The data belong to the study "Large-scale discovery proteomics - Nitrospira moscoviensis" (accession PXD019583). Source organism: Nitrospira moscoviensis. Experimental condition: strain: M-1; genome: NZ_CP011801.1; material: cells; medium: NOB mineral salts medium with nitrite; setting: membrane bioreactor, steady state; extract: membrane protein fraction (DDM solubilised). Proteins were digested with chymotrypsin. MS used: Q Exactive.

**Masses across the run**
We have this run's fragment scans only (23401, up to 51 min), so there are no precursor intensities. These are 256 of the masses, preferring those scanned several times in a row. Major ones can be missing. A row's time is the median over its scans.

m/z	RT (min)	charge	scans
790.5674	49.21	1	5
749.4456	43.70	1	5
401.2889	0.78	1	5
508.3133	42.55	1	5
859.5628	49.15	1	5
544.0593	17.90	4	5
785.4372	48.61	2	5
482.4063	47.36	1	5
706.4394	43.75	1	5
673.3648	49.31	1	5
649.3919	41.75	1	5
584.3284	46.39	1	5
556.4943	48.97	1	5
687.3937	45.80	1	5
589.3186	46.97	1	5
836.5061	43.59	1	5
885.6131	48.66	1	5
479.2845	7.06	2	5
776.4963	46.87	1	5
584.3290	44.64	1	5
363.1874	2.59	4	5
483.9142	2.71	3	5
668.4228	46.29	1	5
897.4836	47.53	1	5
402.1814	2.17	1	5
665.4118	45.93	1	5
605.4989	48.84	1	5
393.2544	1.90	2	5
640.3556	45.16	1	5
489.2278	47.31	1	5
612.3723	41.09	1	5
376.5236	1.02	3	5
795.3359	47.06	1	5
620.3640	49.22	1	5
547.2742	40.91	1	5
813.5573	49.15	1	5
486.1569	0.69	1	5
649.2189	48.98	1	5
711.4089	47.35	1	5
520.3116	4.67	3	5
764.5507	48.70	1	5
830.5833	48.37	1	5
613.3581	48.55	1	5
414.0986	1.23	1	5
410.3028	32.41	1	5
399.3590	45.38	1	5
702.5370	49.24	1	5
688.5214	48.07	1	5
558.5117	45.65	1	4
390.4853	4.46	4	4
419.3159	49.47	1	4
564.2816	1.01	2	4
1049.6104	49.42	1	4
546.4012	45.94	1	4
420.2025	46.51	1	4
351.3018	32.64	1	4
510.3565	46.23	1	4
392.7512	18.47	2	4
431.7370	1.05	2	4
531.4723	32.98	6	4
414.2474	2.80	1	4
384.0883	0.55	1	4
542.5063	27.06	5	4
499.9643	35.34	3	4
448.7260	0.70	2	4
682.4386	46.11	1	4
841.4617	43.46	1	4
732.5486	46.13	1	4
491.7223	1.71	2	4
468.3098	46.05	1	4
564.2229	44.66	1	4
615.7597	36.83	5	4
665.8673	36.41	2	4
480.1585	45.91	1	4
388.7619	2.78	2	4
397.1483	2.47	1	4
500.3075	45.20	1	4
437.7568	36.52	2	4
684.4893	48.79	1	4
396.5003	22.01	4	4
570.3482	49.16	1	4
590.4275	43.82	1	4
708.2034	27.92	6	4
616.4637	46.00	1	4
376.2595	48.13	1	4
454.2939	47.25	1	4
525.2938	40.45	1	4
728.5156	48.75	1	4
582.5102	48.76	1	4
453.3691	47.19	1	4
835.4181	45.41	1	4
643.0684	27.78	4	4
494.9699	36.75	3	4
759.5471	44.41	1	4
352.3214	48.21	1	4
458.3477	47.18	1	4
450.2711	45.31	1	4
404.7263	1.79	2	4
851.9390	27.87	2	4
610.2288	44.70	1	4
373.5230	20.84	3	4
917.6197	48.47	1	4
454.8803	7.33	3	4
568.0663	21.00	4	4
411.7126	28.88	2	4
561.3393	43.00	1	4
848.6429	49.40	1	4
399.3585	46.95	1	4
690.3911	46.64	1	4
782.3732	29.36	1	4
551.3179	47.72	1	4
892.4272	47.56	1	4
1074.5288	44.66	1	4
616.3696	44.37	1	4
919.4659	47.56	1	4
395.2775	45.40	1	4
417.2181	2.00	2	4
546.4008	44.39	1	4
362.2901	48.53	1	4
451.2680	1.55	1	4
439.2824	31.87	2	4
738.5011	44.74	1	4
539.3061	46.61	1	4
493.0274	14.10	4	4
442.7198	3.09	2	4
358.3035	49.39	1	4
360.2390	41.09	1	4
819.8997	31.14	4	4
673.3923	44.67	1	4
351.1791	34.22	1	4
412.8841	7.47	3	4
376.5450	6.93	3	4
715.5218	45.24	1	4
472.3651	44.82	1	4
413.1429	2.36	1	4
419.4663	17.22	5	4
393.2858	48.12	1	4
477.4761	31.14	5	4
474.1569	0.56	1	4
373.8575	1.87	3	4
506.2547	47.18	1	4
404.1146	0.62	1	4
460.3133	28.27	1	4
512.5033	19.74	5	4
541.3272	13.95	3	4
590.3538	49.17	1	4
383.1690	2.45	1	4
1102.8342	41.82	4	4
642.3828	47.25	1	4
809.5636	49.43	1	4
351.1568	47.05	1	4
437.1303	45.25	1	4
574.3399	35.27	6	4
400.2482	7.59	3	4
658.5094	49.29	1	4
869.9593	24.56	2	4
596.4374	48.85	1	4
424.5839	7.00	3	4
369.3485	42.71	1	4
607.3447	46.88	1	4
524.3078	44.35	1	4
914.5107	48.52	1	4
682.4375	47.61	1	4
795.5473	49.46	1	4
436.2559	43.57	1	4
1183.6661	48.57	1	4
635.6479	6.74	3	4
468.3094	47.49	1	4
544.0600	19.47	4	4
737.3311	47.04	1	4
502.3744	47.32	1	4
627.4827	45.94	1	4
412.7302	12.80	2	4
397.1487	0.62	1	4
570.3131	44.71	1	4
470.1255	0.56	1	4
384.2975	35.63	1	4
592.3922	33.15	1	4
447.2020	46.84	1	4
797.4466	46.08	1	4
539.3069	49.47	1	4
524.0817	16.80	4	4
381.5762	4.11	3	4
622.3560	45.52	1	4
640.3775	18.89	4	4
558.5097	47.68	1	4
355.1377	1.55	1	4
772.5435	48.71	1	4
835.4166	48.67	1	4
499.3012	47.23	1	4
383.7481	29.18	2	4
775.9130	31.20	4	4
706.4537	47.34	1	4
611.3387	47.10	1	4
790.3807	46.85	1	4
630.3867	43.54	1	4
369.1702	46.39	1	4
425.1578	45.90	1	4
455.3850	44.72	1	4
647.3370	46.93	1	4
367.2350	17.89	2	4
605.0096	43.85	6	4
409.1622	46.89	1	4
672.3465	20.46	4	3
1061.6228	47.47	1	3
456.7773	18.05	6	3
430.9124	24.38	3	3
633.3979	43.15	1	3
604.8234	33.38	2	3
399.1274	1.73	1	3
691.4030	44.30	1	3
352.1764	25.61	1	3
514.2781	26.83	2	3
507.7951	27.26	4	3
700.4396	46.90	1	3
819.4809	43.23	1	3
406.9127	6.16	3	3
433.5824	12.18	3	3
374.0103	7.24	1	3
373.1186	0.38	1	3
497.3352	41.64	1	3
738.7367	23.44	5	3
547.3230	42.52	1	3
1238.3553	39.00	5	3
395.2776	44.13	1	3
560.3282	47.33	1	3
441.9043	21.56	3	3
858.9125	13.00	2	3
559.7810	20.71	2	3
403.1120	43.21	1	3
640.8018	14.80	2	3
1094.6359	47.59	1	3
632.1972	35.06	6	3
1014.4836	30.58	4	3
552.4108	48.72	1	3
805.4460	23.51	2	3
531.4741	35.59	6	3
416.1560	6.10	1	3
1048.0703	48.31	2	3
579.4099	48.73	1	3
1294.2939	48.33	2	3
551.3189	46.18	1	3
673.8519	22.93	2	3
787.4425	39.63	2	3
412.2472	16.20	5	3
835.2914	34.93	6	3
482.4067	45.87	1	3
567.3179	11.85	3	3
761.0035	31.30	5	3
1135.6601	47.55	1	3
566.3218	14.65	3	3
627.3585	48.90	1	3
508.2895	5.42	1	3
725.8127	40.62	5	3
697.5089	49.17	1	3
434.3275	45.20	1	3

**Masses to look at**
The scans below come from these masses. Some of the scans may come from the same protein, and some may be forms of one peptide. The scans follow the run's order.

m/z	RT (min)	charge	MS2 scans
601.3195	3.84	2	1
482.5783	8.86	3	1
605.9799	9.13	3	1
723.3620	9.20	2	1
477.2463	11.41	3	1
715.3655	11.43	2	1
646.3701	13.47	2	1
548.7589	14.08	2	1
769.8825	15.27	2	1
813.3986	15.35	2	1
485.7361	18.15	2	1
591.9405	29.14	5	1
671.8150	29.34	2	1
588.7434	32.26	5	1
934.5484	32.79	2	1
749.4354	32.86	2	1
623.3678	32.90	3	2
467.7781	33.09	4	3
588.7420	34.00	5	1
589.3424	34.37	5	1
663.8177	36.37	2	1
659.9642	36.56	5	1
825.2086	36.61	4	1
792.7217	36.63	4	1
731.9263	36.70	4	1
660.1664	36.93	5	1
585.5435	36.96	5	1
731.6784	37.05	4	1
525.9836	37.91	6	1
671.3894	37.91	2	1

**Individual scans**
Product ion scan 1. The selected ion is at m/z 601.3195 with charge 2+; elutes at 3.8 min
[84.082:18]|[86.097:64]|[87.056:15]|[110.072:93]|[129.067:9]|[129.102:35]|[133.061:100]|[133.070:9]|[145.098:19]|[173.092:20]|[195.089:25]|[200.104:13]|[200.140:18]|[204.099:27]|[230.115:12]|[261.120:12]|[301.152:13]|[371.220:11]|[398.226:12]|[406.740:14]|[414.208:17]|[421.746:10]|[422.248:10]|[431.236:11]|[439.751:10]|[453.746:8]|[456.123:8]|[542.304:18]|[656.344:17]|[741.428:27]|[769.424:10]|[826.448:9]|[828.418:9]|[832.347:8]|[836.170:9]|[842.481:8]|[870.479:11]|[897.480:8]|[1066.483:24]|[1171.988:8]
Fragment ions: y1 at 133.061 | imm. L/I at 86.097 | y2 at 204.099 | b5 at 542.304 | imm. K-NH3 at 84.082 | b4 at 414.208 | b6 at 656.344 | imm. N at 87.056 | int AGA at 200.104 | int TAGA at 301.152 | int TAG at 230.115 | y3 at 261.120 | b8 at 870.479 | b7 at 769.424 | a8 at 842.481
Interpretation: REGAKNITAGAN
Match confidence: confident, 99%
From: Chaperonin GroEL (groEL, A0A0K2G9S5)

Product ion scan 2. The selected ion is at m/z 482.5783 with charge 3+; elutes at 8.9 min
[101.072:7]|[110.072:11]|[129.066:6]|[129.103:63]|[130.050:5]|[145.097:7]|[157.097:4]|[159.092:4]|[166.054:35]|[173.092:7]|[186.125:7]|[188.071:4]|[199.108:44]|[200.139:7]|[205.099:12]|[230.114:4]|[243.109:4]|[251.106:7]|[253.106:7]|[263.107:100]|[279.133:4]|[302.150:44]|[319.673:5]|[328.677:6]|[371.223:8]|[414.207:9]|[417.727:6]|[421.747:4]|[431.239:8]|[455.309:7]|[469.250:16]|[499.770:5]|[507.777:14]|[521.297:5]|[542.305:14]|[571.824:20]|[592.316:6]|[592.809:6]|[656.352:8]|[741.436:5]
Compared with scan 1, this peptide measures about 244.09 Da heavier. The peaks in common include that scan's b4, b5 and b6.
Fragment ions: y2 at 263.107 | y2-CH4SO at 199.108 | y1 at 166.054 | b5 at 542.305 | b4 at 414.207 | b6 at 656.352 | b12^2 at 592.316 | b6^2 at 328.677 | b6-H2O^2 at 319.673 | b10^2 at 499.770 | int TAG at 230.114 | int GAN at 243.109
Interpretation: REGAKNITAGANPM(+15.99)
Match confidence: probable, 90%
From: Chaperonin GroEL (groEL, A0A0K2G9S5)

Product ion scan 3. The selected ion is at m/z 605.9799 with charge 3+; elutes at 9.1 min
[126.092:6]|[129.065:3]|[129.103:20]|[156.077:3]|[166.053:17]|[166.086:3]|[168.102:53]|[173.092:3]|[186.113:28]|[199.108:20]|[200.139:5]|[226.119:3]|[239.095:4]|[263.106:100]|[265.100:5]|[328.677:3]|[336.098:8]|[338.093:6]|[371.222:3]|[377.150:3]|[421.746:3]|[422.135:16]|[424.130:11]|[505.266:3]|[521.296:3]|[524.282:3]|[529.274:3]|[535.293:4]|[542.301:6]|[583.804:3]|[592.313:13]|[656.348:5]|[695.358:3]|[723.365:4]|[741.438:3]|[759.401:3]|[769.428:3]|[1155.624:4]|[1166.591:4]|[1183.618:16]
Relative to scan 2, this peptide measures about 370.20 Da heavier. Shared peaks include scan 2's b5, b6, b6^2 and b12^2.
Fragment ions: y1-H2O at 129.103 | b12 at 1183.618 | b12^2 at 592.313 | b5 at 542.301 | b6 at 656.348 | b11^2 at 535.293 | a12 at 1155.624 | b12-NH3 at 1166.591 | b12-NH3^2 at 583.804 | a7 at 741.438 | b7 at 769.428 | b6^2 at 328.677
Interpretation: REGAKNITAGANPM(+15.99)EIK
Match confidence: likely, 75%
From: Chaperonin GroEL (groEL, A0A0K2G9S5), if the peptide is right

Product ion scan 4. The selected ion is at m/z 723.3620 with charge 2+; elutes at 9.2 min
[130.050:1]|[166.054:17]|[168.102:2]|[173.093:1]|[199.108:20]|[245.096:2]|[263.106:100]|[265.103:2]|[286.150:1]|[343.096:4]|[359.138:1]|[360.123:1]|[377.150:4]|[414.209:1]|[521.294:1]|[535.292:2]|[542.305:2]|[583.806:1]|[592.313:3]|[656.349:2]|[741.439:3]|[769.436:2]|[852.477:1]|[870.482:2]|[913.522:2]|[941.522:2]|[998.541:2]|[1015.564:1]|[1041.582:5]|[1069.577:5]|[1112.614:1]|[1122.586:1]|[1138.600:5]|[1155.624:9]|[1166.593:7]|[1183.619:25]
Same neutral mass as scan 2, in a different charge state and at about the same time. Recurring here: scan 2's b4, b5, b6, b12^2, y1 and y2.
Fragment ions: y2 at 263.106 | b12 at 1183.619 | y2-CH4SO at 199.108 | y1 at 166.054 | a12 at 1155.624 | b12-NH3 at 1166.593 | a11 at 1041.582 | b11 at 1069.577 | y3 at 377.150 | a7 at 741.439 | b12^2 at 592.313 | b7 at 769.436 | b6 at 656.349 | b10 at 998.541 | b11^2 at 535.292 | y2-H2O at 245.096 | a9 at 913.522 | b5 at 542.305 | b9 at 941.522 | b8 at 870.482 | int TA at 173.093 | y3-NH3 at 360.123 | b2 at 286.150 | b4 at 414.209 | b8-H2O at 852.477 | b12-NH3^2 at 583.806 | y3-H2O at 359.138
Interpretation: REGAKNITAGANPM(+15.99)
Match confidence: confident, 99%
From: Chaperonin GroEL (groEL, A0A0K2G9S5)

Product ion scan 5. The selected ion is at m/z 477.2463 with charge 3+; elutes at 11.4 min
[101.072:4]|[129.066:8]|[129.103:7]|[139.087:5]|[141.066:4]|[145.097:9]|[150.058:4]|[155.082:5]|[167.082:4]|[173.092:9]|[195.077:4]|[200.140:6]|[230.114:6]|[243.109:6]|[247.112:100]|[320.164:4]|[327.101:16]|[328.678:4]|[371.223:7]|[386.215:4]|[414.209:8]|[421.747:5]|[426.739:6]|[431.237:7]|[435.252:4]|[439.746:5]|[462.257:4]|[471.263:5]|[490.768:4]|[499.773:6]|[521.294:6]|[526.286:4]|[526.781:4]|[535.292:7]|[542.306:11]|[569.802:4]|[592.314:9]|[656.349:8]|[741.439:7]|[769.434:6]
Compared with scan 4, the neutral mass is about 15.99 Da lighter. Recurring here: that scan's b4, b5, b6, b7, b11^2 and b12^2. Shifted by that mass: that scan's y1 to 150.058, y2 to 247.112.
Fragment ions: y2 at 247.112 | b5 at 542.306 | int TA-CO at 145.097 | int TA at 173.092 | b12^2 at 592.314 | b6 at 656.349 | b4 at 414.209 | int GA at 129.066 | b11^2 at 535.292 | a7 at 741.439 | int TAG at 230.114 | b7 at 769.434 | int AK at 200.140 | int GAN at 243.109 | b8-H2O^2 at 426.739 | b10^2 at 499.773 | int TA-H2O at 155.082 | b9^2 at 471.263 | b6^2 at 328.678 | b9-H2O^2 at 462.257 | int GA-CO at 101.072 | b11-NH3^2 at 526.781 | y1 at 150.058 | b11-H2O^2 at 526.286 | b6-NH3^2 at 320.164 | a4 at 386.215 | b10-H2O^2 at 490.768
Interpretation: REGAKNITAGANPM
Match confidence: confident, 99%
From: Chaperonin GroEL (groEL, A0A0K2G9S5)

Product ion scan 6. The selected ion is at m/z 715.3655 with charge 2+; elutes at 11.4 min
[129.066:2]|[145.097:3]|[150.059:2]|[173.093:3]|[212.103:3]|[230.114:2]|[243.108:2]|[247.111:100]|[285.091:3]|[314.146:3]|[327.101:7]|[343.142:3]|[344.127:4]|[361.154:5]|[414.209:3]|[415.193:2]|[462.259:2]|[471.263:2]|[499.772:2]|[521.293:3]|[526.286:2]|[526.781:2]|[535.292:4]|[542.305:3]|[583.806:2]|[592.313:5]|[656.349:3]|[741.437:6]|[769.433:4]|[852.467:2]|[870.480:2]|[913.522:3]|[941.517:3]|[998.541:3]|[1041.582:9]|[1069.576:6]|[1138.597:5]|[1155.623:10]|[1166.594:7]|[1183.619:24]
The same neutral mass as scan 5, at another charge and at about the same time. The peaks in common include that scan's b6, b7, b9^2, b10^2, b11^2, b12^2, y1 and y2.
Fragment ions: y2 at 247.111 | b12 at 1183.619 | a12 at 1155.623 | a11 at 1041.582 | b12-NH3 at 1166.594 | b11 at 1069.576 | a7 at 741.437 | b12^2 at 592.313 | y3 at 361.154 | y3-NH3 at 344.127 | b11^2 at 535.292 | b7 at 769.433 | b10 at 998.541 | b6 at 656.349 | a9 at 913.522 | int TA at 173.093 | int NP at 212.103 | int TA-CO at 145.097 | int AGAN at 314.146 | y3-H2O at 343.142 | b9 at 941.517 | b5 at 542.305 | b4 at 414.209 | b12-NH3^2 at 583.806 | b8-H2O at 852.467 | int GA at 129.066 | b10^2 at 499.772 | int TAG at 230.114 | y1 at 150.059 | int GAN at 243.108 | b8 at 870.480 | b11-H2O^2 at 526.286 | b11-NH3^2 at 526.781 | b9^2 at 471.263 | b9-H2O^2 at 462.259
Interpretation: REGAKNITAGANPM
Match confidence: confident, 99%
From: Chaperonin GroEL (groEL, A0A0K2G9S5)

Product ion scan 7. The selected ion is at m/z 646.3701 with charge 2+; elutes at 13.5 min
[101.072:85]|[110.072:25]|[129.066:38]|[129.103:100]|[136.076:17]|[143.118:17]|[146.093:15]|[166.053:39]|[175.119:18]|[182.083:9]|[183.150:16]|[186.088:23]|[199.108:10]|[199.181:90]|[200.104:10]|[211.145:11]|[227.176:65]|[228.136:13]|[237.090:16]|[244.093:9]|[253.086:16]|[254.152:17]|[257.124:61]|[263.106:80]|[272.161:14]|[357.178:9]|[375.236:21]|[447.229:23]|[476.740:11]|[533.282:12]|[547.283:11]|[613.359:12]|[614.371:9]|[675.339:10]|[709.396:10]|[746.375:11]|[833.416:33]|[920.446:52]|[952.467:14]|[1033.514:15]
Fragment ions: a2 at 199.181 | b2 at 227.176 | y1 at 166.053 | y2 at 253.086 | y8 at 952.467 | y9^2 at 533.282 | y8^2 at 476.740 | y6 at 709.396 | int INE at 357.178 | p-CH4SO^2 at 614.371
Interpretation: ILINEKKISSM(+15.99)
Match confidence: confident, 99%
From: Chaperonin GroEL (groEL, A0A0K2G9S5)

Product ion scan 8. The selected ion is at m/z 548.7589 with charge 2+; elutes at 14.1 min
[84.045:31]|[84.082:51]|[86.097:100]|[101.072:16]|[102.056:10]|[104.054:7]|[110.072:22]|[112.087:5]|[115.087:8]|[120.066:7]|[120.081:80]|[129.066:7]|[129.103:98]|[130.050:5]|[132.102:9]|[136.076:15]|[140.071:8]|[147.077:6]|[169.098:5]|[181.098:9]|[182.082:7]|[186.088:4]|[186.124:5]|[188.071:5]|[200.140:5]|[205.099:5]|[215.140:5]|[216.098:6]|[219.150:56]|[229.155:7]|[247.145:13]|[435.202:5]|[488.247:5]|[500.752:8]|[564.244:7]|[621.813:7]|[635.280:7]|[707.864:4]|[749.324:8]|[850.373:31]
Fragment ions: imm. F at 120.081 | a2 at 219.150 | y7 at 850.373 | imm. E-H2O at 84.045 | b2 at 247.145 | imm. E at 102.056 | y6 at 749.324 | y5 at 635.280 | imm. M at 104.054 | y4 at 564.244 | y3 at 435.202 | y1-H2O at 130.050 | imm. R-NH3 at 112.087
Interpretation: FVTNAERME
Match confidence: confident, 98%
From: Chaperonin GroEL (groEL, A0A0K2G9S5)

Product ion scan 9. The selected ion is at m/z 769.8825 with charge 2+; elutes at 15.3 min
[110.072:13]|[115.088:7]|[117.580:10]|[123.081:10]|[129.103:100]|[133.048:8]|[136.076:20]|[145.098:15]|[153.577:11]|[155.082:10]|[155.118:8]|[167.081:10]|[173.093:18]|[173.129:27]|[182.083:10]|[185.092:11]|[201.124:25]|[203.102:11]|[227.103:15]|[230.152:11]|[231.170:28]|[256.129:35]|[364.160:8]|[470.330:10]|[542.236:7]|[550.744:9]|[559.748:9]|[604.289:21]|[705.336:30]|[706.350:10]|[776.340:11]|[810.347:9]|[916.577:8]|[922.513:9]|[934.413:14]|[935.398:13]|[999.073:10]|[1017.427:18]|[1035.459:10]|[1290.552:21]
Fragment ions: y2 at 231.170 | b6 at 604.289 | b10 at 934.413 | b8 at 776.340 | b2 at 230.152 | b11 at 1035.459 | b12-H2O^2 at 559.748
Interpretation: KTSDTAGDGTTTATVL
Match confidence: probable, 90%
From: Chaperonin GroEL (groEL, A0A0K2G9S5)

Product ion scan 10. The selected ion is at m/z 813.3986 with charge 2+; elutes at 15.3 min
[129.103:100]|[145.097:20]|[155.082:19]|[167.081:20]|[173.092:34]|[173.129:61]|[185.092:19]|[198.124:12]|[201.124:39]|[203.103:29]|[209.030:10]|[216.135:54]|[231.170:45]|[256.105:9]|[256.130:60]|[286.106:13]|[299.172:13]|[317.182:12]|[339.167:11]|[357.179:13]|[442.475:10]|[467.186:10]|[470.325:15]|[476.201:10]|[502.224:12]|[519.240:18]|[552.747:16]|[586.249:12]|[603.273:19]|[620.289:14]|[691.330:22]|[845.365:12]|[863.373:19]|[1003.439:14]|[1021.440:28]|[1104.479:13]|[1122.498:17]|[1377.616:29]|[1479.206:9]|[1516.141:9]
Against scan 9, this peptide measures about 87.03 Da heavier. Recurring here: that scan's y2. Shifted by that mass: that scan's b2 to 317.182 (b3 here), b6 to 691.330 (b7 here), b8 to 863.373 (b9 here), b10 to 1021.440 (b11 here), b11 to 1122.498 (b12 here).
Fragment ions: int TV-CO at 173.129 | b2 at 216.135 | y2 at 231.170 | int TV at 201.124 | int TA at 173.092 | int TT at 203.103 | b15-H2O at 1377.616 | b11 at 1021.440 | b7 at 691.330 | int TA-CO at 145.097 | int TA-H2O at 155.082 | b9 at 863.373 | int TT-H2O at 185.092 | b5 at 519.240 | b12 at 1122.498 | b12-H2O^2 at 552.747 | b11-H2O at 1003.439 | b6 at 620.289 | b3-H2O at 299.172 | b12-H2O at 1104.479 | b2-H2O at 198.124 | b9-H2O at 845.365 | b3 at 317.182
Interpretation: SKTSDTAGDGTTTATVL
Match confidence: confident, 99%
From: Chaperonin GroEL (groEL, A0A0K2G9S5)

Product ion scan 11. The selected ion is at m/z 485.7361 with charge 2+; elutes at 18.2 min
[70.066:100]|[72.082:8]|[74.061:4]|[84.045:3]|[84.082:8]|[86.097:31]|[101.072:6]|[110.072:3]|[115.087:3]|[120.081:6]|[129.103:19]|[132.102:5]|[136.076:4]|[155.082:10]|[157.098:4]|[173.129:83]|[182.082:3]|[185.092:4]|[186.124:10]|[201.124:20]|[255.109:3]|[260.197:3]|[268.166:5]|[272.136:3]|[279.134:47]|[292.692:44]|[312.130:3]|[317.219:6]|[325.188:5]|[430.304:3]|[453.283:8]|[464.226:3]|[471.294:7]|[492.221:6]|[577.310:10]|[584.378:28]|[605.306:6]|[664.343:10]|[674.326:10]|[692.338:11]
Fragment ions: imm. P at 70.066 | int IS-CO at 173.129 | y2 at 279.134 | imm. L/I at 86.097 | int IS at 201.124 | b6 at 692.338 | a6 at 664.343 | b6-H2O at 674.326 | a5 at 577.310 | b4 at 492.221 | b5 at 605.306 | int SP at 185.092 | int SP-CO at 157.098 | imm. Y at 136.076 | b2-NH3 at 255.109 | a4 at 464.226 | y1 at 182.082 | b3-NH3 at 312.130 | b2 at 272.136
Interpretation: DRGYISPY
Match confidence: probable, 90%
From: Chaperonin GroEL (groEL, A0A0K2G9S5)

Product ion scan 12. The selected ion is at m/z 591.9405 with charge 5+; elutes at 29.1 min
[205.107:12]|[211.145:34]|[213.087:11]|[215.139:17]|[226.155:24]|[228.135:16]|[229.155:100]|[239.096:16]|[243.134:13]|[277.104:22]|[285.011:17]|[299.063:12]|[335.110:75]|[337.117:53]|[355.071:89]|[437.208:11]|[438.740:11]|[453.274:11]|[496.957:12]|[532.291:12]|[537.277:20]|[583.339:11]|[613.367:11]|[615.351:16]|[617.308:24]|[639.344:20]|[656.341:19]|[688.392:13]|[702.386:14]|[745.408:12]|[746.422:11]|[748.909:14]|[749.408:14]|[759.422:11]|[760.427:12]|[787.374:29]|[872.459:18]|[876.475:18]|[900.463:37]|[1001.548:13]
Fragment ions: y2 at 229.155 | y2-H2O at 211.145 | b2 at 228.135 | y11^2 at 615.351 | b12^2 at 702.386 | b5 at 613.367
Interpretation: INEKKISSM(+15.99)KDLLPILEQVAKM(+15.99)GKPL
Match confidence: possible, 60%
From: Chaperonin GroEL (groEL, A0A0K2G9S5), if the peptide is right

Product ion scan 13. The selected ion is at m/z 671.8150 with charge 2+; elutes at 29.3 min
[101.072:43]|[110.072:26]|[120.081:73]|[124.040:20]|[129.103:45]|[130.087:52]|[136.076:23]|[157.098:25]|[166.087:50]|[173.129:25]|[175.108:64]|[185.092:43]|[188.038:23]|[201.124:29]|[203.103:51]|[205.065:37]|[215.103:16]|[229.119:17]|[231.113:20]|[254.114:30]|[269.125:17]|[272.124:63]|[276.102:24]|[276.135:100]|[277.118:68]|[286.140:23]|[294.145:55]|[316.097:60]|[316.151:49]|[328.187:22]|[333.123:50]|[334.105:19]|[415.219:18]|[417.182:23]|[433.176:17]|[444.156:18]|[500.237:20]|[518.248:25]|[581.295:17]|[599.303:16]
Fragment ions: y2-H2O at 276.135 | imm. F at 120.081 | y2-NH3 at 277.118 | a2 at 175.108 | b3-H2O at 272.124 | int EGM(+15.99)-H2O at 316.097 | y2 at 294.145 | b2 at 203.103 | y1 at 166.087 | int GM(+15.99)Q at 333.123 | int SLD at 316.151 | imm. Q at 101.072 | b2-H2O at 185.092 | b5 at 518.248 | int VEG at 286.140 | int LDV at 328.187 | b5-H2O at 500.237 | int EGM(+15.99) at 334.105 | int SLDV at 415.219 | int VEGM(+15.99) at 433.176 | b6-H2O at 599.303
Interpretation: TTSLDVVEGM(+15.99)QF
Match confidence: probable, 90%
From: Chaperonin GroEL (groEL, A0A0K2G9S5)

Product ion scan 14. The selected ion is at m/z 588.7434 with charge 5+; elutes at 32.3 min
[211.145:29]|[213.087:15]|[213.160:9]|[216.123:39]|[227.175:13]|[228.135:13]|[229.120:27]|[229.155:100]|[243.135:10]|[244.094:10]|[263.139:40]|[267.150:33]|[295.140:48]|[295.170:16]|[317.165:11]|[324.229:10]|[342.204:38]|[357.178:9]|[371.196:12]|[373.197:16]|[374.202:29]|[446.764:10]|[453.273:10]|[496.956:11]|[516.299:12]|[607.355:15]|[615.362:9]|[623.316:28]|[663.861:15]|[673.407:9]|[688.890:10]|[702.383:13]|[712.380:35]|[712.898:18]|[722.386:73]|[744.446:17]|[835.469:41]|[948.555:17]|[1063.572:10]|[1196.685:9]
Fragment ions: y2 at 229.155 | y2-H2O at 211.145 | y7 at 744.446 | y11^2 at 607.355 | b2 at 228.135 | b12^2 at 702.383 | int LEQ at 371.196 | int KMG at 317.165 | int LLP at 324.229 | int PILE at 453.273 | b3 at 357.178 | y6 at 673.407
Interpretation: INEKKISSM(+15.99)KDLLPILEQVAKMGKPL
Match confidence: probable, 90%
From: Chaperonin GroEL (groEL, A0A0K2G9S5)
Likely co-fragmented peptide: LDLLVDRIGY, 2+, precursor 588.84. Ions: b2 at 229.120 | b3 at 342.204 | y5 at 623.316 | y6 at 722.386 | y7 at 835.469 | y8 at 948.555

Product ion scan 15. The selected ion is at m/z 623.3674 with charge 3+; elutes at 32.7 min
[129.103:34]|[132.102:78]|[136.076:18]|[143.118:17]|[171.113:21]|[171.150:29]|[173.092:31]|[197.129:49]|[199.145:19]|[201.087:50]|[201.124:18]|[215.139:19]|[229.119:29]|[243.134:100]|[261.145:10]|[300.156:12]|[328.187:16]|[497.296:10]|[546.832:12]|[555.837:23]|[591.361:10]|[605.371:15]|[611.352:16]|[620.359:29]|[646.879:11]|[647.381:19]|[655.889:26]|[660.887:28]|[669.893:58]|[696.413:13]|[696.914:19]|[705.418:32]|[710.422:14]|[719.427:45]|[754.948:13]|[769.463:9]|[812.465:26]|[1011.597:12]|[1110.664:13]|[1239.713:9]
Fragment ions: b2 at 243.134 | y1 at 132.102 | b12^2 at 669.893 | int AE at 201.087 | b13^2 at 719.427 | int AE-CO at 173.092 | int ID at 229.119 | b11^2 at 620.359 | int VV-CO at 171.150 | b12-H2O^2 at 660.887 | b7 at 812.465 | b10^2 at 555.837 | int GI at 171.113 | a2 at 215.139 | int VV at 199.145 | int ID-CO at 201.124 | int GI-CO at 143.118 | int VEV at 328.187 | b11-H2O^2 at 611.352 | b13-H2O^2 at 710.422 | b10 at 1110.664 | int AVE at 300.156 | b10-H2O^2 at 546.832 | b9 at 1011.597 | b9-H2O^2 at 497.296 | y2 at 261.145 | b11 at 1239.713
Interpretation: EIKRGIDKAVEVVVAEL
Match confidence: confident, 99%
From: Chaperonin GroEL (groEL, A0A0K2G9S5)

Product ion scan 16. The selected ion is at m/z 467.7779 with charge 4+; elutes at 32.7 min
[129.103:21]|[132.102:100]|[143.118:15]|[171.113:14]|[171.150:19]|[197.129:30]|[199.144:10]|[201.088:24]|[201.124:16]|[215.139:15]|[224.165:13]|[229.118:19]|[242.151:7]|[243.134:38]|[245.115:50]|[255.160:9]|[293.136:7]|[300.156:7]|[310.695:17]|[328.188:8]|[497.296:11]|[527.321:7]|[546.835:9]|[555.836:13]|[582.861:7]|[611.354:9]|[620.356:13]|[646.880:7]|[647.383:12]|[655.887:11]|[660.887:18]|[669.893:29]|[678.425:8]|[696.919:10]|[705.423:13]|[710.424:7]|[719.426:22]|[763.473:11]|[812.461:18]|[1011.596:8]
Same neutral mass as scan 15, at another charge and at about the same time. Recurring here: that scan's b2, b7, b9, b10^2, b11^2, b12^2, b13^2 and y1.
Fragment ions: y1 at 132.102 | b2 at 243.134 | b12^2 at 669.893 | int AE at 201.088 | b13^2 at 719.426 | int ID at 229.118 | int VV-CO at 171.150 | b12-H2O^2 at 660.887 | b7 at 812.461 | int ID-CO at 201.124 | int GI-CO at 143.118 | a2 at 215.139 | int GI at 171.113 | b10^2 at 555.836 | b11^2 at 620.356 | b9-H2O^2 at 497.296 | int VV at 199.144 | b10-H2O^2 at 546.835 | b11-H2O^2 at 611.354 | int VEV at 328.188 | b9 at 1011.596 | b13-H2O^2 at 710.424 | int AVE at 300.156
Interpretation: EIKRGIDKAVEVVVAEL
Match confidence: confident, 99%
From: Chaperonin GroEL (groEL, A0A0K2G9S5)

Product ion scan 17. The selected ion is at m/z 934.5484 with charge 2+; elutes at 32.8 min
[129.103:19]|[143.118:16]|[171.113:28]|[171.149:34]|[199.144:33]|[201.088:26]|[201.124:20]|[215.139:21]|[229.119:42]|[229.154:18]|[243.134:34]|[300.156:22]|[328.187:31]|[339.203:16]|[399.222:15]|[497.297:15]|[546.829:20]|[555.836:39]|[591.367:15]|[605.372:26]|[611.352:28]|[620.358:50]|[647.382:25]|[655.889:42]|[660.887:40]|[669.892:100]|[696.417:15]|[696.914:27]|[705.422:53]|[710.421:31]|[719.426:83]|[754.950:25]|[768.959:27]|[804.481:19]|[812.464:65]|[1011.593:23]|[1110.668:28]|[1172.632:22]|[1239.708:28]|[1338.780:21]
The same neutral mass as scan 16, at another charge and at about the same time. Shared peaks include scan 16's b2, b7, b9, b10^2, b11^2, b12^2 and b13^2.
Fragment ions: b12^2 at 669.892 | b13^2 at 719.426 | b7 at 812.464 | b11^2 at 620.358 | int ID at 229.119 | b12-H2O^2 at 660.887 | b10^2 at 555.836 | b2 at 243.134 | int VV-CO at 171.149 | int VV at 199.144 | int VEV at 328.187 | b13-H2O^2 at 710.421 | b11 at 1239.708 | int GI at 171.113 | b10 at 1110.668 | b11-H2O^2 at 611.352 | b14^2 at 768.959 | int AE at 201.088 | b9 at 1011.593 | int AVE at 300.156 | a2 at 215.139 | b12 at 1338.780 | b10-H2O^2 at 546.829 | int ID-CO at 201.124 | b15^2 at 804.481 | int GI-CO at 143.118 | int AVEV at 399.222 | b9-H2O^2 at 497.297
Interpretation: EIKRGIDKAVEVVVAEL
Match confidence: confident, 99%
From: Chaperonin GroEL (groEL, A0A0K2G9S5)

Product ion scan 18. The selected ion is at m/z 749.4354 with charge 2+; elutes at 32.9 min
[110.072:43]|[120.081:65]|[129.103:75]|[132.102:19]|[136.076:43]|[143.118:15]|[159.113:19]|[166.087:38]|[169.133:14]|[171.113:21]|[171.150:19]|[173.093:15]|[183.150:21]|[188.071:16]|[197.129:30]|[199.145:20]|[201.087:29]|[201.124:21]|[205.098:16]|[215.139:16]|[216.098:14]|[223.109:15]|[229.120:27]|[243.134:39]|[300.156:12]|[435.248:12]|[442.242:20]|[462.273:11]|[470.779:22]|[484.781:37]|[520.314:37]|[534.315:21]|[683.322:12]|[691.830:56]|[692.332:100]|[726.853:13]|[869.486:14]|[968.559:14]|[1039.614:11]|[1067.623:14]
Compared with scan 15, this peptide measures about 370.22 Da lighter. Recurring here: that scan's y1. Shifted by that mass, divided by the ion's charge: that scan's b7 to 442.242 (b4 here), b11 to 869.486 (b8 here), b11^2 to 435.248 (b8^2 here), b12^2 to 484.781 (b9^2 here), b13^2 to 534.315 (b10^2 here).
Fragment ions: y2-H2O at 243.134 | b9^2 at 484.781 | b10^2 at 534.315 | b4 at 442.242 | y1 at 132.102 | b9 at 968.559 | b10 at 1067.623 | b8 at 869.486 | int AVE at 300.156 | b8^2 at 435.248 | y10-NH3 at 1039.614
Interpretation: RGIDKAVEVVVAEL
Match confidence: probable, 90%
From: Chaperonin GroEL (groEL, A0A0K2G9S5)

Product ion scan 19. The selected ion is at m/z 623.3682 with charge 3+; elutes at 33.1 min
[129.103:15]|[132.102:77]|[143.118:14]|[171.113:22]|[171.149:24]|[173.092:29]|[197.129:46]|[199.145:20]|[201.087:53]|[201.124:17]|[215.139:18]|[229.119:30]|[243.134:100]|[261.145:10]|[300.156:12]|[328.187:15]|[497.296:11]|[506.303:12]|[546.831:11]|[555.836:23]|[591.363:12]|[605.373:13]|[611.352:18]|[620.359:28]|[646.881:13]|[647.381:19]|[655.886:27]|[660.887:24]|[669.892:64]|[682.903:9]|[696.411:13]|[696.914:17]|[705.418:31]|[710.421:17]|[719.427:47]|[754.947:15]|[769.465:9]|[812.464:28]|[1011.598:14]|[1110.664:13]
The same neutral mass as scan 16, in a different charge state and at about the same time. Recurring here: that scan's b2, b7, b9, b10^2, b11^2, b12^2, b13^2 and y1.
Fragment ions: b2 at 243.134 | y1 at 132.102 | b12^2 at 669.892 | int AE at 201.087 | b13^2 at 719.427 | int ID at 229.119 | int AE-CO at 173.092 | b11^2 at 620.359 | b7 at 812.464 | b12-H2O^2 at 660.887 | int VV-CO at 171.149 | b10^2 at 555.836 | int GI at 171.113 | int VV at 199.145 | b11-H2O^2 at 611.352 | a2 at 215.139 | b13-H2O^2 at 710.421 | int ID-CO at 201.124 | int VEV at 328.187 | int GI-CO at 143.118 | b9 at 1011.598 | b10 at 1110.664 | int AVE at 300.156 | b9^2 at 506.303 | b10-H2O^2 at 546.831 | b9-H2O^2 at 497.296 | y2 at 261.145
Interpretation: EIKRGIDKAVEVVVAEL
Match confidence: confident, 98%
From: Chaperonin GroEL (groEL, A0A0K2G9S5)

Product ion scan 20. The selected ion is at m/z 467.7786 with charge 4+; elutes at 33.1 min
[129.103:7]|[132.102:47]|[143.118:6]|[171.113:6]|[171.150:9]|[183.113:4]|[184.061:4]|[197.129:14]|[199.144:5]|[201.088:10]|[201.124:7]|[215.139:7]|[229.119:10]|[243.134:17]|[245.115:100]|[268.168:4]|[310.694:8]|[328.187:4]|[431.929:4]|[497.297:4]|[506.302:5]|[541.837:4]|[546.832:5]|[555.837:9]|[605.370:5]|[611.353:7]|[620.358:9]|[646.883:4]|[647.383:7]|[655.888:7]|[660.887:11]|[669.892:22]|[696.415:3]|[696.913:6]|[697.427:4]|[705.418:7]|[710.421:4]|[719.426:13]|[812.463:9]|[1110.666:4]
Same neutral mass as scan 19, at another charge and at about the same time. Shared peaks include that scan's b7, b9^2, b10, b10^2, b11^2, b12^2, b13^2 and y1.
Fragment ions: y1 at 132.102 | b12^2 at 669.892 | b2 at 243.134 | b13^2 at 719.426 | b12-H2O^2 at 660.887 | int AE at 201.088 | int ID at 229.119 | int VV-CO at 171.150 | b11^2 at 620.358 | b7 at 812.463 | b10^2 at 555.837 | b11-H2O^2 at 611.353 | int ID-CO at 201.124 | a2 at 215.139 | int GI at 171.113 | int GI-CO at 143.118 | int VV at 199.144 | b10-H2O^2 at 546.832 | b9^2 at 506.302 | b10 at 1110.666 | int VEV at 328.187 | b13-H2O^2 at 710.421 | b9-H2O^2 at 497.297
Interpretation: EIKRGIDKAVEVVVAEL
Match confidence: confident, 99%
From: Chaperonin GroEL (groEL, A0A0K2G9S5)

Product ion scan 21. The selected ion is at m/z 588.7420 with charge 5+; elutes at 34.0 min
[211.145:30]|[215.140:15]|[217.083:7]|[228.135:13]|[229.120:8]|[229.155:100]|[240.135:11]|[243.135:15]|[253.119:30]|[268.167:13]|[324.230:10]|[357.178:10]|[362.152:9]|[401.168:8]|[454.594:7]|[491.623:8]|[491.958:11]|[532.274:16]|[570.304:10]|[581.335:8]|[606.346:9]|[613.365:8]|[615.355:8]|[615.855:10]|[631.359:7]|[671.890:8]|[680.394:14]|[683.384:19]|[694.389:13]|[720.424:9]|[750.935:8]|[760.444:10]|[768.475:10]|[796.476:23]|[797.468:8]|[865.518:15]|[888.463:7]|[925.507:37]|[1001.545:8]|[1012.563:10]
The same precursor as scan 14, but 2 min later. A modification may sit on another residue here, which would move the fragments between the two sites. Recurring here: scan 14's b2, b3 and y2.
Fragment ions: y2 at 229.155 | y2-H2O at 211.145 | b4^2 at 243.135 | b2 at 228.135 | b12^2 at 694.389 | y7 at 760.444 | int LLP at 324.230 | b3 at 357.178 | y11^2+i at 615.855 | y11-H2O^2 at 606.346 | y13^2 at 720.424 | int PILEQ at 581.335 | y12^2 at 671.890 | b13^2 at 750.935 | y11^2 at 615.355 | b5 at 613.365
Interpretation: INEKKISSMKDLLPILEQVAKM(+15.99)GKPL
Match confidence: probable, 90%
From: Chaperonin GroEL (groEL, A0A0K2G9S5)

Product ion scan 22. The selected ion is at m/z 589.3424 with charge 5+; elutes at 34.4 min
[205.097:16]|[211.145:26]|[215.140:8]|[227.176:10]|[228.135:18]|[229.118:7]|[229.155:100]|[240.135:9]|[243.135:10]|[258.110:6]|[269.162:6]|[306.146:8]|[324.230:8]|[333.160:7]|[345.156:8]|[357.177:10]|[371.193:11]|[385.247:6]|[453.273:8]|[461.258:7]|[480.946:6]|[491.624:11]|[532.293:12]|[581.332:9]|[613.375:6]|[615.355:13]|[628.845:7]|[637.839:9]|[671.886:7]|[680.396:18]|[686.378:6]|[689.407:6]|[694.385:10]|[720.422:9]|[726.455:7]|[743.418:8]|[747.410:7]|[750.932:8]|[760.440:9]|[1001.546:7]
Fragment ions: y2 at 229.155 | y2-H2O at 211.145 | b2 at 228.135 | int PILEQV at 680.396 | y11^2 at 615.355 | int LEQ at 371.193 | b12^2 at 694.385 | b4^2 at 243.135 | b3 at 357.177 | int LL at 227.176 | y13^2 at 720.422 | b11^2 at 637.839 | y7 at 760.440 | int PILEQ at 581.332 | y7-NH3 at 743.418 | b13^2 at 750.932 | int LLP at 324.230 | int PILE at 453.273 | int DL at 229.118 | y12^2 at 671.886 | b11-H2O^2 at 628.845 | int KM(+15.99)G at 333.160 | int KM(+15.99)GK at 461.258 | b6 at 726.455 | int EQ at 258.110 | y6 at 689.407 | b5 at 613.375
Interpretation: INEKKISSMKDLLPILEQVAKM(+15.99)GKPL as its M+3 isotope
Match confidence: confident, 99%
From: Chaperonin GroEL (groEL, A0A0K2G9S5)

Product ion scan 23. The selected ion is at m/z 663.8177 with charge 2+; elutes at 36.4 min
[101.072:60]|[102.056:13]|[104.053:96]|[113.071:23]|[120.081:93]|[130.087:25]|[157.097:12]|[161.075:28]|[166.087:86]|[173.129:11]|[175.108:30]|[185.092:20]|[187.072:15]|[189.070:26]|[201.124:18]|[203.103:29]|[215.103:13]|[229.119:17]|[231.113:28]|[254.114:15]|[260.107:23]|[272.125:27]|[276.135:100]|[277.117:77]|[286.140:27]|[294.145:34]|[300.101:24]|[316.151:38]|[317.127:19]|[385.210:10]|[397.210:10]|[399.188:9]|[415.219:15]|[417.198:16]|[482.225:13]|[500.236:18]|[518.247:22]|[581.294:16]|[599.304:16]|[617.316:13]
Against scan 13, this peptide measures about 15.99 Da lighter. The peaks in common include that scan's b2, b5, y1 and y2.
Fragment ions: y2-H2O at 276.135 | imm. M at 104.053 | imm. F at 120.081 | y1 at 166.087 | y2-NH3 at 277.117 | imm. Q at 101.072 | int SLD at 316.151 | y2 at 294.145 | a2 at 175.108 | b2 at 203.103 | int GM-CO at 161.075 | b3-H2O at 272.125 | int VEG at 286.140 | int GM at 189.070 | int MQ at 260.107 | b5 at 518.247 | b2-H2O at 185.092 | int GMQ at 317.127 | int SL at 201.124 | b5-H2O at 500.236 | int LD at 229.119 | b6-H2O at 599.304 | int TSLD at 417.198 | int SLDV at 415.219 | int EG at 187.072 | imm. E at 102.056 | b6 at 617.316 | int DV at 215.103 | int SL-CO at 173.129 | b4-H2O at 385.210
Interpretation: TTSLDVVEGMQF
Match confidence: probable, 90%
From: Chaperonin GroEL (groEL, A0A0K2G9S5)

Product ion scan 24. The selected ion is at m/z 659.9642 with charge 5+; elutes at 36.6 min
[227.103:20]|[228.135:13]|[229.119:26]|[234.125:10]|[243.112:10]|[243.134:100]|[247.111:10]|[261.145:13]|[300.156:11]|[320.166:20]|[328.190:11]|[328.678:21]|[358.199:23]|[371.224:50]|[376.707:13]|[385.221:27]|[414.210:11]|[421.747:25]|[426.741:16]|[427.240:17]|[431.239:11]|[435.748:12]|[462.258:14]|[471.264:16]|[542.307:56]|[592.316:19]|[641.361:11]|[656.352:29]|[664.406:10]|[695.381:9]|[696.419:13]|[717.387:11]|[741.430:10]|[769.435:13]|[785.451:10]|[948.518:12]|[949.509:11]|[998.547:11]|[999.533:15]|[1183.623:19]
Fragment ions: y2-H2O at 243.134 | b5 at 542.307 | b6 at 656.352 | b7^2 at 385.221 | int ID at 229.119 | b6^2 at 328.678 | b6-NH3^2 at 320.166 | b12 at 1183.623 | b12^2 at 592.316 | b8-H2O^2+i at 427.240 | b9^2 at 471.264 | b8-H2O^2 at 426.741 | b9-H2O^2 at 462.258 | y2 at 261.145 | b7-NH3^2 at 376.707 | int NI at 228.135 | b7 at 769.435 | b8^2 at 435.748 | int VEV at 328.190 | b4 at 414.210 | int AVE at 300.156 | b10 at 998.547 | int GAN at 243.112
Interpretation: REGAKNITAGANPM(+15.99)EIKRGIDKAVEVVVAEL as its M+1 isotope
Match confidence: probable, 90%
From: Chaperonin GroEL (groEL, A0A0K2G9S5)

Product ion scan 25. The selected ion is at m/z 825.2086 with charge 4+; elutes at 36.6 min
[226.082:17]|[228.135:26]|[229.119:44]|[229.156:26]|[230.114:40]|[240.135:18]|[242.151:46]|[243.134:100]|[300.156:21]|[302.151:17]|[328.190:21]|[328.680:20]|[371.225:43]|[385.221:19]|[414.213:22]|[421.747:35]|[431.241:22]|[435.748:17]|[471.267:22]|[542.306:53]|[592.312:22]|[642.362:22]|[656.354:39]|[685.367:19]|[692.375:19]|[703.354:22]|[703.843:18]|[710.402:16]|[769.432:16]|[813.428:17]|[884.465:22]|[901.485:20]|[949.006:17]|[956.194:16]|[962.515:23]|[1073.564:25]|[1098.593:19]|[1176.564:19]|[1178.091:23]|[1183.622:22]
Fragment ions: y2-H2O at 243.134 | b5 at 542.306 | int TAG at 230.114 | b6 at 656.354 | b12 at 1183.622 | b12^2 at 592.312 | b9^2 at 471.267 | b4 at 414.213 | int VEV at 328.190 | int AVE at 300.156 | b6^2 at 328.680 | b7^2 at 385.221 | b8^2 at 435.748 | b23^3 at 813.428 | b7 at 769.432
Interpretation: REGAKNITAGANPM(+15.99)EIKRGIDKAVEVVVAEL as its M+3 isotope
Match confidence: probable, 90%
From: Chaperonin GroEL (groEL, A0A0K2G9S5)

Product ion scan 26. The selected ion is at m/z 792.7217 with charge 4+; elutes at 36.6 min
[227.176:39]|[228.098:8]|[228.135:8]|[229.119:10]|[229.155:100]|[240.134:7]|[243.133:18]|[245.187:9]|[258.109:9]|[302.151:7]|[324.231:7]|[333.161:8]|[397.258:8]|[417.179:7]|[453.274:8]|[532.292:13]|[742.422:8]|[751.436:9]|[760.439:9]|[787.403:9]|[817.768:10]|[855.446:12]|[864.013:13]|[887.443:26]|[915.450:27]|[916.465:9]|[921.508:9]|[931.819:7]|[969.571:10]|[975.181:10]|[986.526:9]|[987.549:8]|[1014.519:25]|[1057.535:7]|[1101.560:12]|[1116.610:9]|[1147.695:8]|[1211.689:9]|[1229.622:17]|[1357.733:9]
Fragment ions: y2 at 229.155 | b2 at 227.176 | b15^2 at 864.013 | y11-H2O at 1211.689 | y7 at 760.439 | y10 at 1116.610 | int KM(+15.99)G at 333.161 | int PILE at 453.274 | int LLP at 324.231
Interpretation: ILINEKKISSMKDLLPILEQVAKM(+15.99)GKPL as its M+2 isotope
Match confidence: possible, 60%
From: Chaperonin GroEL (groEL, A0A0K2G9S5), if the peptide is right

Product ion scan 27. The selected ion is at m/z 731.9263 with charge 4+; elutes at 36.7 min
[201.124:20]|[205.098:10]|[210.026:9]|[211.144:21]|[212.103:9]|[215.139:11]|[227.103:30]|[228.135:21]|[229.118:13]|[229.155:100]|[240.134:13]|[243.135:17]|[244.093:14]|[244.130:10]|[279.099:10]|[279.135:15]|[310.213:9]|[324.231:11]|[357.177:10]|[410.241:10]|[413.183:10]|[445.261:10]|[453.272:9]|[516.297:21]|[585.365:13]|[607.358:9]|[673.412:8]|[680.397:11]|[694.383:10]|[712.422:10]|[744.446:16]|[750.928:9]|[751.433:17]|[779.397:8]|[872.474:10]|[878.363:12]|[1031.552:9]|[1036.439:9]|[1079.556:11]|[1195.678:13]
Fragment ions: y2 at 229.155 | b2 at 228.135 | y2-H2O at 211.144 | b13^2+i at 751.433 | y7 at 744.446 | y11-H2O at 1195.678 | int PILEQV at 680.397 | int LLP at 324.231 | y13^2 at 712.422 | int KMGK at 445.261 | b12^2 at 694.383 | b3 at 357.177 | b13^2 at 750.928 | y11^2 at 607.358 | int PILE at 453.272 | b9 at 1031.552 | y6 at 673.412
Interpretation: INEKKISSMKDLLPILEQVAKMGKPL as its M+1 isotope
Match confidence: probable, 90%
From: Chaperonin GroEL (groEL, A0A0K2G9S5)

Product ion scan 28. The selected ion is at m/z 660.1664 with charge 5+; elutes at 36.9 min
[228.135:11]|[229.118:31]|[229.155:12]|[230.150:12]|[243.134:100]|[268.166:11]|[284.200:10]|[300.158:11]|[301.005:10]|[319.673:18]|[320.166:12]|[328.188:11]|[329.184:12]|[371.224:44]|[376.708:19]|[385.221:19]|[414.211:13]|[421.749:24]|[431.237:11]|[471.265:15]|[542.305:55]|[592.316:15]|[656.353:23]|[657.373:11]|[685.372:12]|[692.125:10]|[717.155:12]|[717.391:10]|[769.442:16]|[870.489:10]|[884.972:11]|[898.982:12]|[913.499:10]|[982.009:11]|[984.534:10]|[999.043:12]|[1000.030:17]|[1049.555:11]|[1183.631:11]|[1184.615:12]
Fragment ions: y2-H2O at 243.134 | b5 at 542.305 | int ID at 229.118 | b6 at 656.353 | b7-NH3^2 at 376.708 | b7^2 at 385.221 | b6-H2O^2 at 319.673 | b7 at 769.442 | b12^2 at 592.316 | b9^2 at 471.265 | b4 at 414.211 | int NIT at 329.184 | y18-H2O^2 at 999.043 | b6-NH3^2 at 320.166 | b12 at 1183.631 | int VEV at 328.188 | int NI at 228.135 | int AVE at 300.158 | b8 at 870.489
Interpretation: REGAKNITAGANPM(+15.99)EIKRGIDKAVEVVVAEL as its M+2 isotope
Match confidence: possible, 60%
From: Chaperonin GroEL (groEL, A0A0K2G9S5), if the peptide is right

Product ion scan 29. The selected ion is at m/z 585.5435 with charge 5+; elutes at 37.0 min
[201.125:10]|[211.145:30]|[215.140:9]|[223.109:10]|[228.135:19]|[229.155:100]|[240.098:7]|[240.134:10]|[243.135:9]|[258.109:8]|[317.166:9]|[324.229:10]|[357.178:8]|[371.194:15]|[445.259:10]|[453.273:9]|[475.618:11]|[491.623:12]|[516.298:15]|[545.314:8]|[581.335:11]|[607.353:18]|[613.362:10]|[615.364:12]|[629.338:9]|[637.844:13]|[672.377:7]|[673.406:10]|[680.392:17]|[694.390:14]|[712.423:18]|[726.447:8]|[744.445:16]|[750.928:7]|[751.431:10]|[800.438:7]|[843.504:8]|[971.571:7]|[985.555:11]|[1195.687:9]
Against scan 21, this peptide measures about 15.99 Da lighter. The peaks in common include that scan's b2, b3, b5, b12^2, b13^2 and y2. Moved by the same mass, divided by the ion's charge: that scan's y7 to 744.445, y11^2 to 607.353, y13^2 to 712.423.
Fragment ions: y2 at 229.155 | y2-H2O at 211.145 | b2 at 228.135 | y11^2 at 607.353 | y13^2 at 712.423 | y7 at 744.445 | int LEQ at 371.194 | b12^2 at 694.390 | b11^2 at 637.844 | int PILEQ at 581.335 | int LLP at 324.229 | b13^2+i at 751.431 | y6 at 673.406 | int IS at 201.125 | b5 at 613.362 | int KMGK at 445.259 | int LE-CO at 215.140 | int LE at 243.135 | int PILE at 453.273 | y11-H2O at 1195.687 | int KMG at 317.166 | b6 at 726.447 | y5 at 545.314 | b3 at 357.178 | int EQ at 258.109 | y9 at 971.571 | int EQ-H2O at 240.098 | b13^2 at 750.928
Interpretation: INEKKISSMKDLLPILEQVAKMGKPL
Match confidence: confident, 99%
From: Chaperonin GroEL (groEL, A0A0K2G9S5)

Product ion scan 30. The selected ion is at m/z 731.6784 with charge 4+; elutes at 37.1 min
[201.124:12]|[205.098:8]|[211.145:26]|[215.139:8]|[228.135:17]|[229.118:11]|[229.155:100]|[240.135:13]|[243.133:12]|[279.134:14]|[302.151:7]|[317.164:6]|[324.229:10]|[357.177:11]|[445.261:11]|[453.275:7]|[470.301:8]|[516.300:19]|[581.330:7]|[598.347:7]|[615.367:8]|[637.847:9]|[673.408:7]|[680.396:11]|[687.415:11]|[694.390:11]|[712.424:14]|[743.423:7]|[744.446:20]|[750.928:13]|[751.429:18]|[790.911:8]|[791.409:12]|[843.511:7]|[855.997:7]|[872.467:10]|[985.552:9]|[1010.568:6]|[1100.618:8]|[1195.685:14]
Same neutral mass as scan 29, in a different charge state and at about the same time. The peaks in common include that scan's b3, b11^2, b12^2, b13^2, y2, y6, y7 and y13^2.
Fragment ions: y2 at 229.155 | y2-H2O at 211.145 | y7 at 744.446 | b13^2+i at 751.429 | b2 at 228.135 | y13^2 at 712.424 | y11-H2O at 1195.685 | b13^2 at 750.928 | int IS at 201.124 | int LE at 243.133 | b12^2 at 694.390 | int DL at 229.118 | b3 at 357.177 | int PILEQV at 680.396 | int KMGK at 445.261 | int LLP at 324.229 | b11^2 at 637.847 | y10 at 1100.618 | int LE-CO at 215.139 | int KDLL at 470.301 | y11-H2O^2 at 598.347 | y8 at 843.511 | int PILE at 453.275 | b15^2 at 855.997 | int PILEQ at 581.330 | y6 at 673.408 | int KMG at 317.164
Interpretation: INEKKISSMKDLLPILEQVAKMGKPL
Match confidence: probable, 90%
From: Chaperonin GroEL (groEL, A0A0K2G9S5)

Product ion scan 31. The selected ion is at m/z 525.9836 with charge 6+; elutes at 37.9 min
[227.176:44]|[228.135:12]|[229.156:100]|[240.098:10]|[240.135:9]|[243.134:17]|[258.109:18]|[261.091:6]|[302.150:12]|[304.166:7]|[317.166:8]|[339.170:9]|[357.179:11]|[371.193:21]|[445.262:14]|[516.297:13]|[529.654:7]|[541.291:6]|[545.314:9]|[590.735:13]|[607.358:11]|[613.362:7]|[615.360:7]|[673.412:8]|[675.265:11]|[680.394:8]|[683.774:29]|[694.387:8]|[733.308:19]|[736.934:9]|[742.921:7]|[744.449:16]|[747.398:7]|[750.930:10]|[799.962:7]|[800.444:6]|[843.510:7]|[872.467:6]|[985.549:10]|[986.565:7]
Fragment ions: y2 at 229.156 | b2 at 227.176 | int LEQ at 371.193 | y7 at 744.449 | int KMGK at 445.262 | int INE at 357.179 | y11^2 at 607.358 | b13^2 at 750.930 | int INE-H2O at 339.170 | y5 at 545.314 | y6 at 673.412 | int KMG at 317.166 | y8 at 843.510
Interpretation: ILINEKKISSMKDLLPILEQVAKMGKPL as its M+1 isotope
Match confidence: probable, 90%
From: Chaperonin GroEL (groEL, A0A0K2G9S5)

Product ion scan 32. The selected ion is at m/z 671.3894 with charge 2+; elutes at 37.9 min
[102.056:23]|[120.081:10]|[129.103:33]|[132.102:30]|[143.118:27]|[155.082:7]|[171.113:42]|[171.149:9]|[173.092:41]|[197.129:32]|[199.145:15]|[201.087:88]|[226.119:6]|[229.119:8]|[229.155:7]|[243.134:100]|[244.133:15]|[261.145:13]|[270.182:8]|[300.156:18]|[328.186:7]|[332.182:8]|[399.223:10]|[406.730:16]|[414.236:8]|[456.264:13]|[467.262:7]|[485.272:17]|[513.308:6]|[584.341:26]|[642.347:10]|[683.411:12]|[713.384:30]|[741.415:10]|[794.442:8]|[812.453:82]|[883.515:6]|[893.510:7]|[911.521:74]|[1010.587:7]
Compared with scan 18, this peptide measures about 156.09 Da lighter. The peaks in common include that scan's y1. Moved by the same mass, divided by the ion's charge: scan 18's b8 to 713.384 (b7 here), b9 to 812.453 (b8 here), b9^2 to 406.730 (b8^2 here), b10 to 911.521 (b9 here), b10^2 to 456.264 (b9^2 here).
Fragment ions: y2-H2O at 243.134 | int AE at 201.087 | b8 at 812.453 | b9 at 911.521 | b2 at 171.113 | int AE-CO at 173.092 | y1 at 132.102 | b7 at 713.384 | a2 at 143.118 | b6 at 584.341 | imm. E at 102.056 | int AVE at 300.156 | b5 at 485.272 | b8^2 at 406.730 | int VV at 199.145 | y2 at 261.145 | b9^2 at 456.264 | int AVEV at 399.223 | int VV-CO at 171.149 | b8-H2O at 794.442 | b4 at 414.236 | y3 at 332.182 | int ID at 229.119 | int VVA at 270.182 | b10 at 1010.587 | int VEV at 328.186 | b5-H2O at 467.262 | b9-H2O at 893.510
Interpretation: GIDKAVEVVVAEL
Match confidence: confident, 99%
From: Chaperonin GroEL (groEL, A0A0K2G9S5)

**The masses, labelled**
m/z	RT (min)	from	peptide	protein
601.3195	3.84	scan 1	REGAKNITAGAN	groEL
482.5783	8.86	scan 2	REGAKNITAGANPM(+15.99)	groEL
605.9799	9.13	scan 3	REGAKNITAGANPM(+15.99)EIK (uncertain)	groEL, if the peptide is right
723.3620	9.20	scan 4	REGAKNITAGANPM(+15.99)	groEL
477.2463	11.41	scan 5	REGAKNITAGANPM	groEL
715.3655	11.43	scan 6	REGAKNITAGANPM	groEL
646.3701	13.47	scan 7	ILINEKKISSM(+15.99)	groEL
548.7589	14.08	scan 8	FVTNAERME	groEL
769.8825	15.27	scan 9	KTSDTAGDGTTTATVL	groEL
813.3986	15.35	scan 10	SKTSDTAGDGTTTATVL	groEL
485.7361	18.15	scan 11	DRGYISPY	groEL
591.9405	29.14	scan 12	INEKKISSM(+15.99)KDLLPILEQVAKM(+15.99)GKPL (uncertain)	groEL, if the peptide is right
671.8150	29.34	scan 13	TTSLDVVEGM(+15.99)QF	groEL
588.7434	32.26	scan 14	INEKKISSM(+15.99)KDLLPILEQVAKMGKPL	groEL
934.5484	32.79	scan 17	EIKRGIDKAVEVVVAEL	groEL
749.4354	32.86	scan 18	RGIDKAVEVVVAEL	groEL
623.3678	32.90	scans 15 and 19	EIKRGIDKAVEVVVAEL	groEL
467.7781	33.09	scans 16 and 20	EIKRGIDKAVEVVVAEL	groEL
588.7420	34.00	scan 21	INEKKISSMKDLLPILEQVAKM(+15.99)GKPL	groEL
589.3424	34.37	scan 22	INEKKISSMKDLLPILEQVAKM(+15.99)GKPL as its M+3 isotope	groEL
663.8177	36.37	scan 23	TTSLDVVEGMQF	groEL
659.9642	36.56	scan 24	REGAKNITAGANPM(+15.99)EIKRGIDKAVEVVVAEL as its M+1 isotope	groEL
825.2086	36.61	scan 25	REGAKNITAGANPM(+15.99)EIKRGIDKAVEVVVAEL as its M+3 isotope	groEL
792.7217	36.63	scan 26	ILINEKKISSMKDLLPILEQVAKM(+15.99)GKPL as its M+2 isotope (uncertain)	groEL, if the peptide is right
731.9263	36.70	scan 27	INEKKISSMKDLLPILEQVAKMGKPL as its M+1 isotope	groEL
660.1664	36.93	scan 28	REGAKNITAGANPM(+15.99)EIKRGIDKAVEVVVAEL as its M+2 isotope (uncertain)	groEL, if the peptide is right
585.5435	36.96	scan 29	INEKKISSMKDLLPILEQVAKMGKPL	groEL
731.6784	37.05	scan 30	INEKKISSMKDLLPILEQVAKMGKPL	groEL
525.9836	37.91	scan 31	ILINEKKISSMKDLLPILEQVAKMGKPL as its M+1 isotope	groEL
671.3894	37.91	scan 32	GIDKAVEVVVAEL	groEL

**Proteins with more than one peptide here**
- Scans 1, 2, 4, 5, 6, 7, 8, 9, 10, 11, 13, 14, 15, 16, 17, 18, 19, 20, 21, 22, 23, 24, 25, 27, 29, 30, 31 and 32: 14 peptides of Chaperonin GroEL (groEL, A0A0K2G9S5). These scans cover residues 78-94, 100-130, 183-211 and 219-246 of its 545 residues. Scans 3, 12, 26 and 28 may belong here too.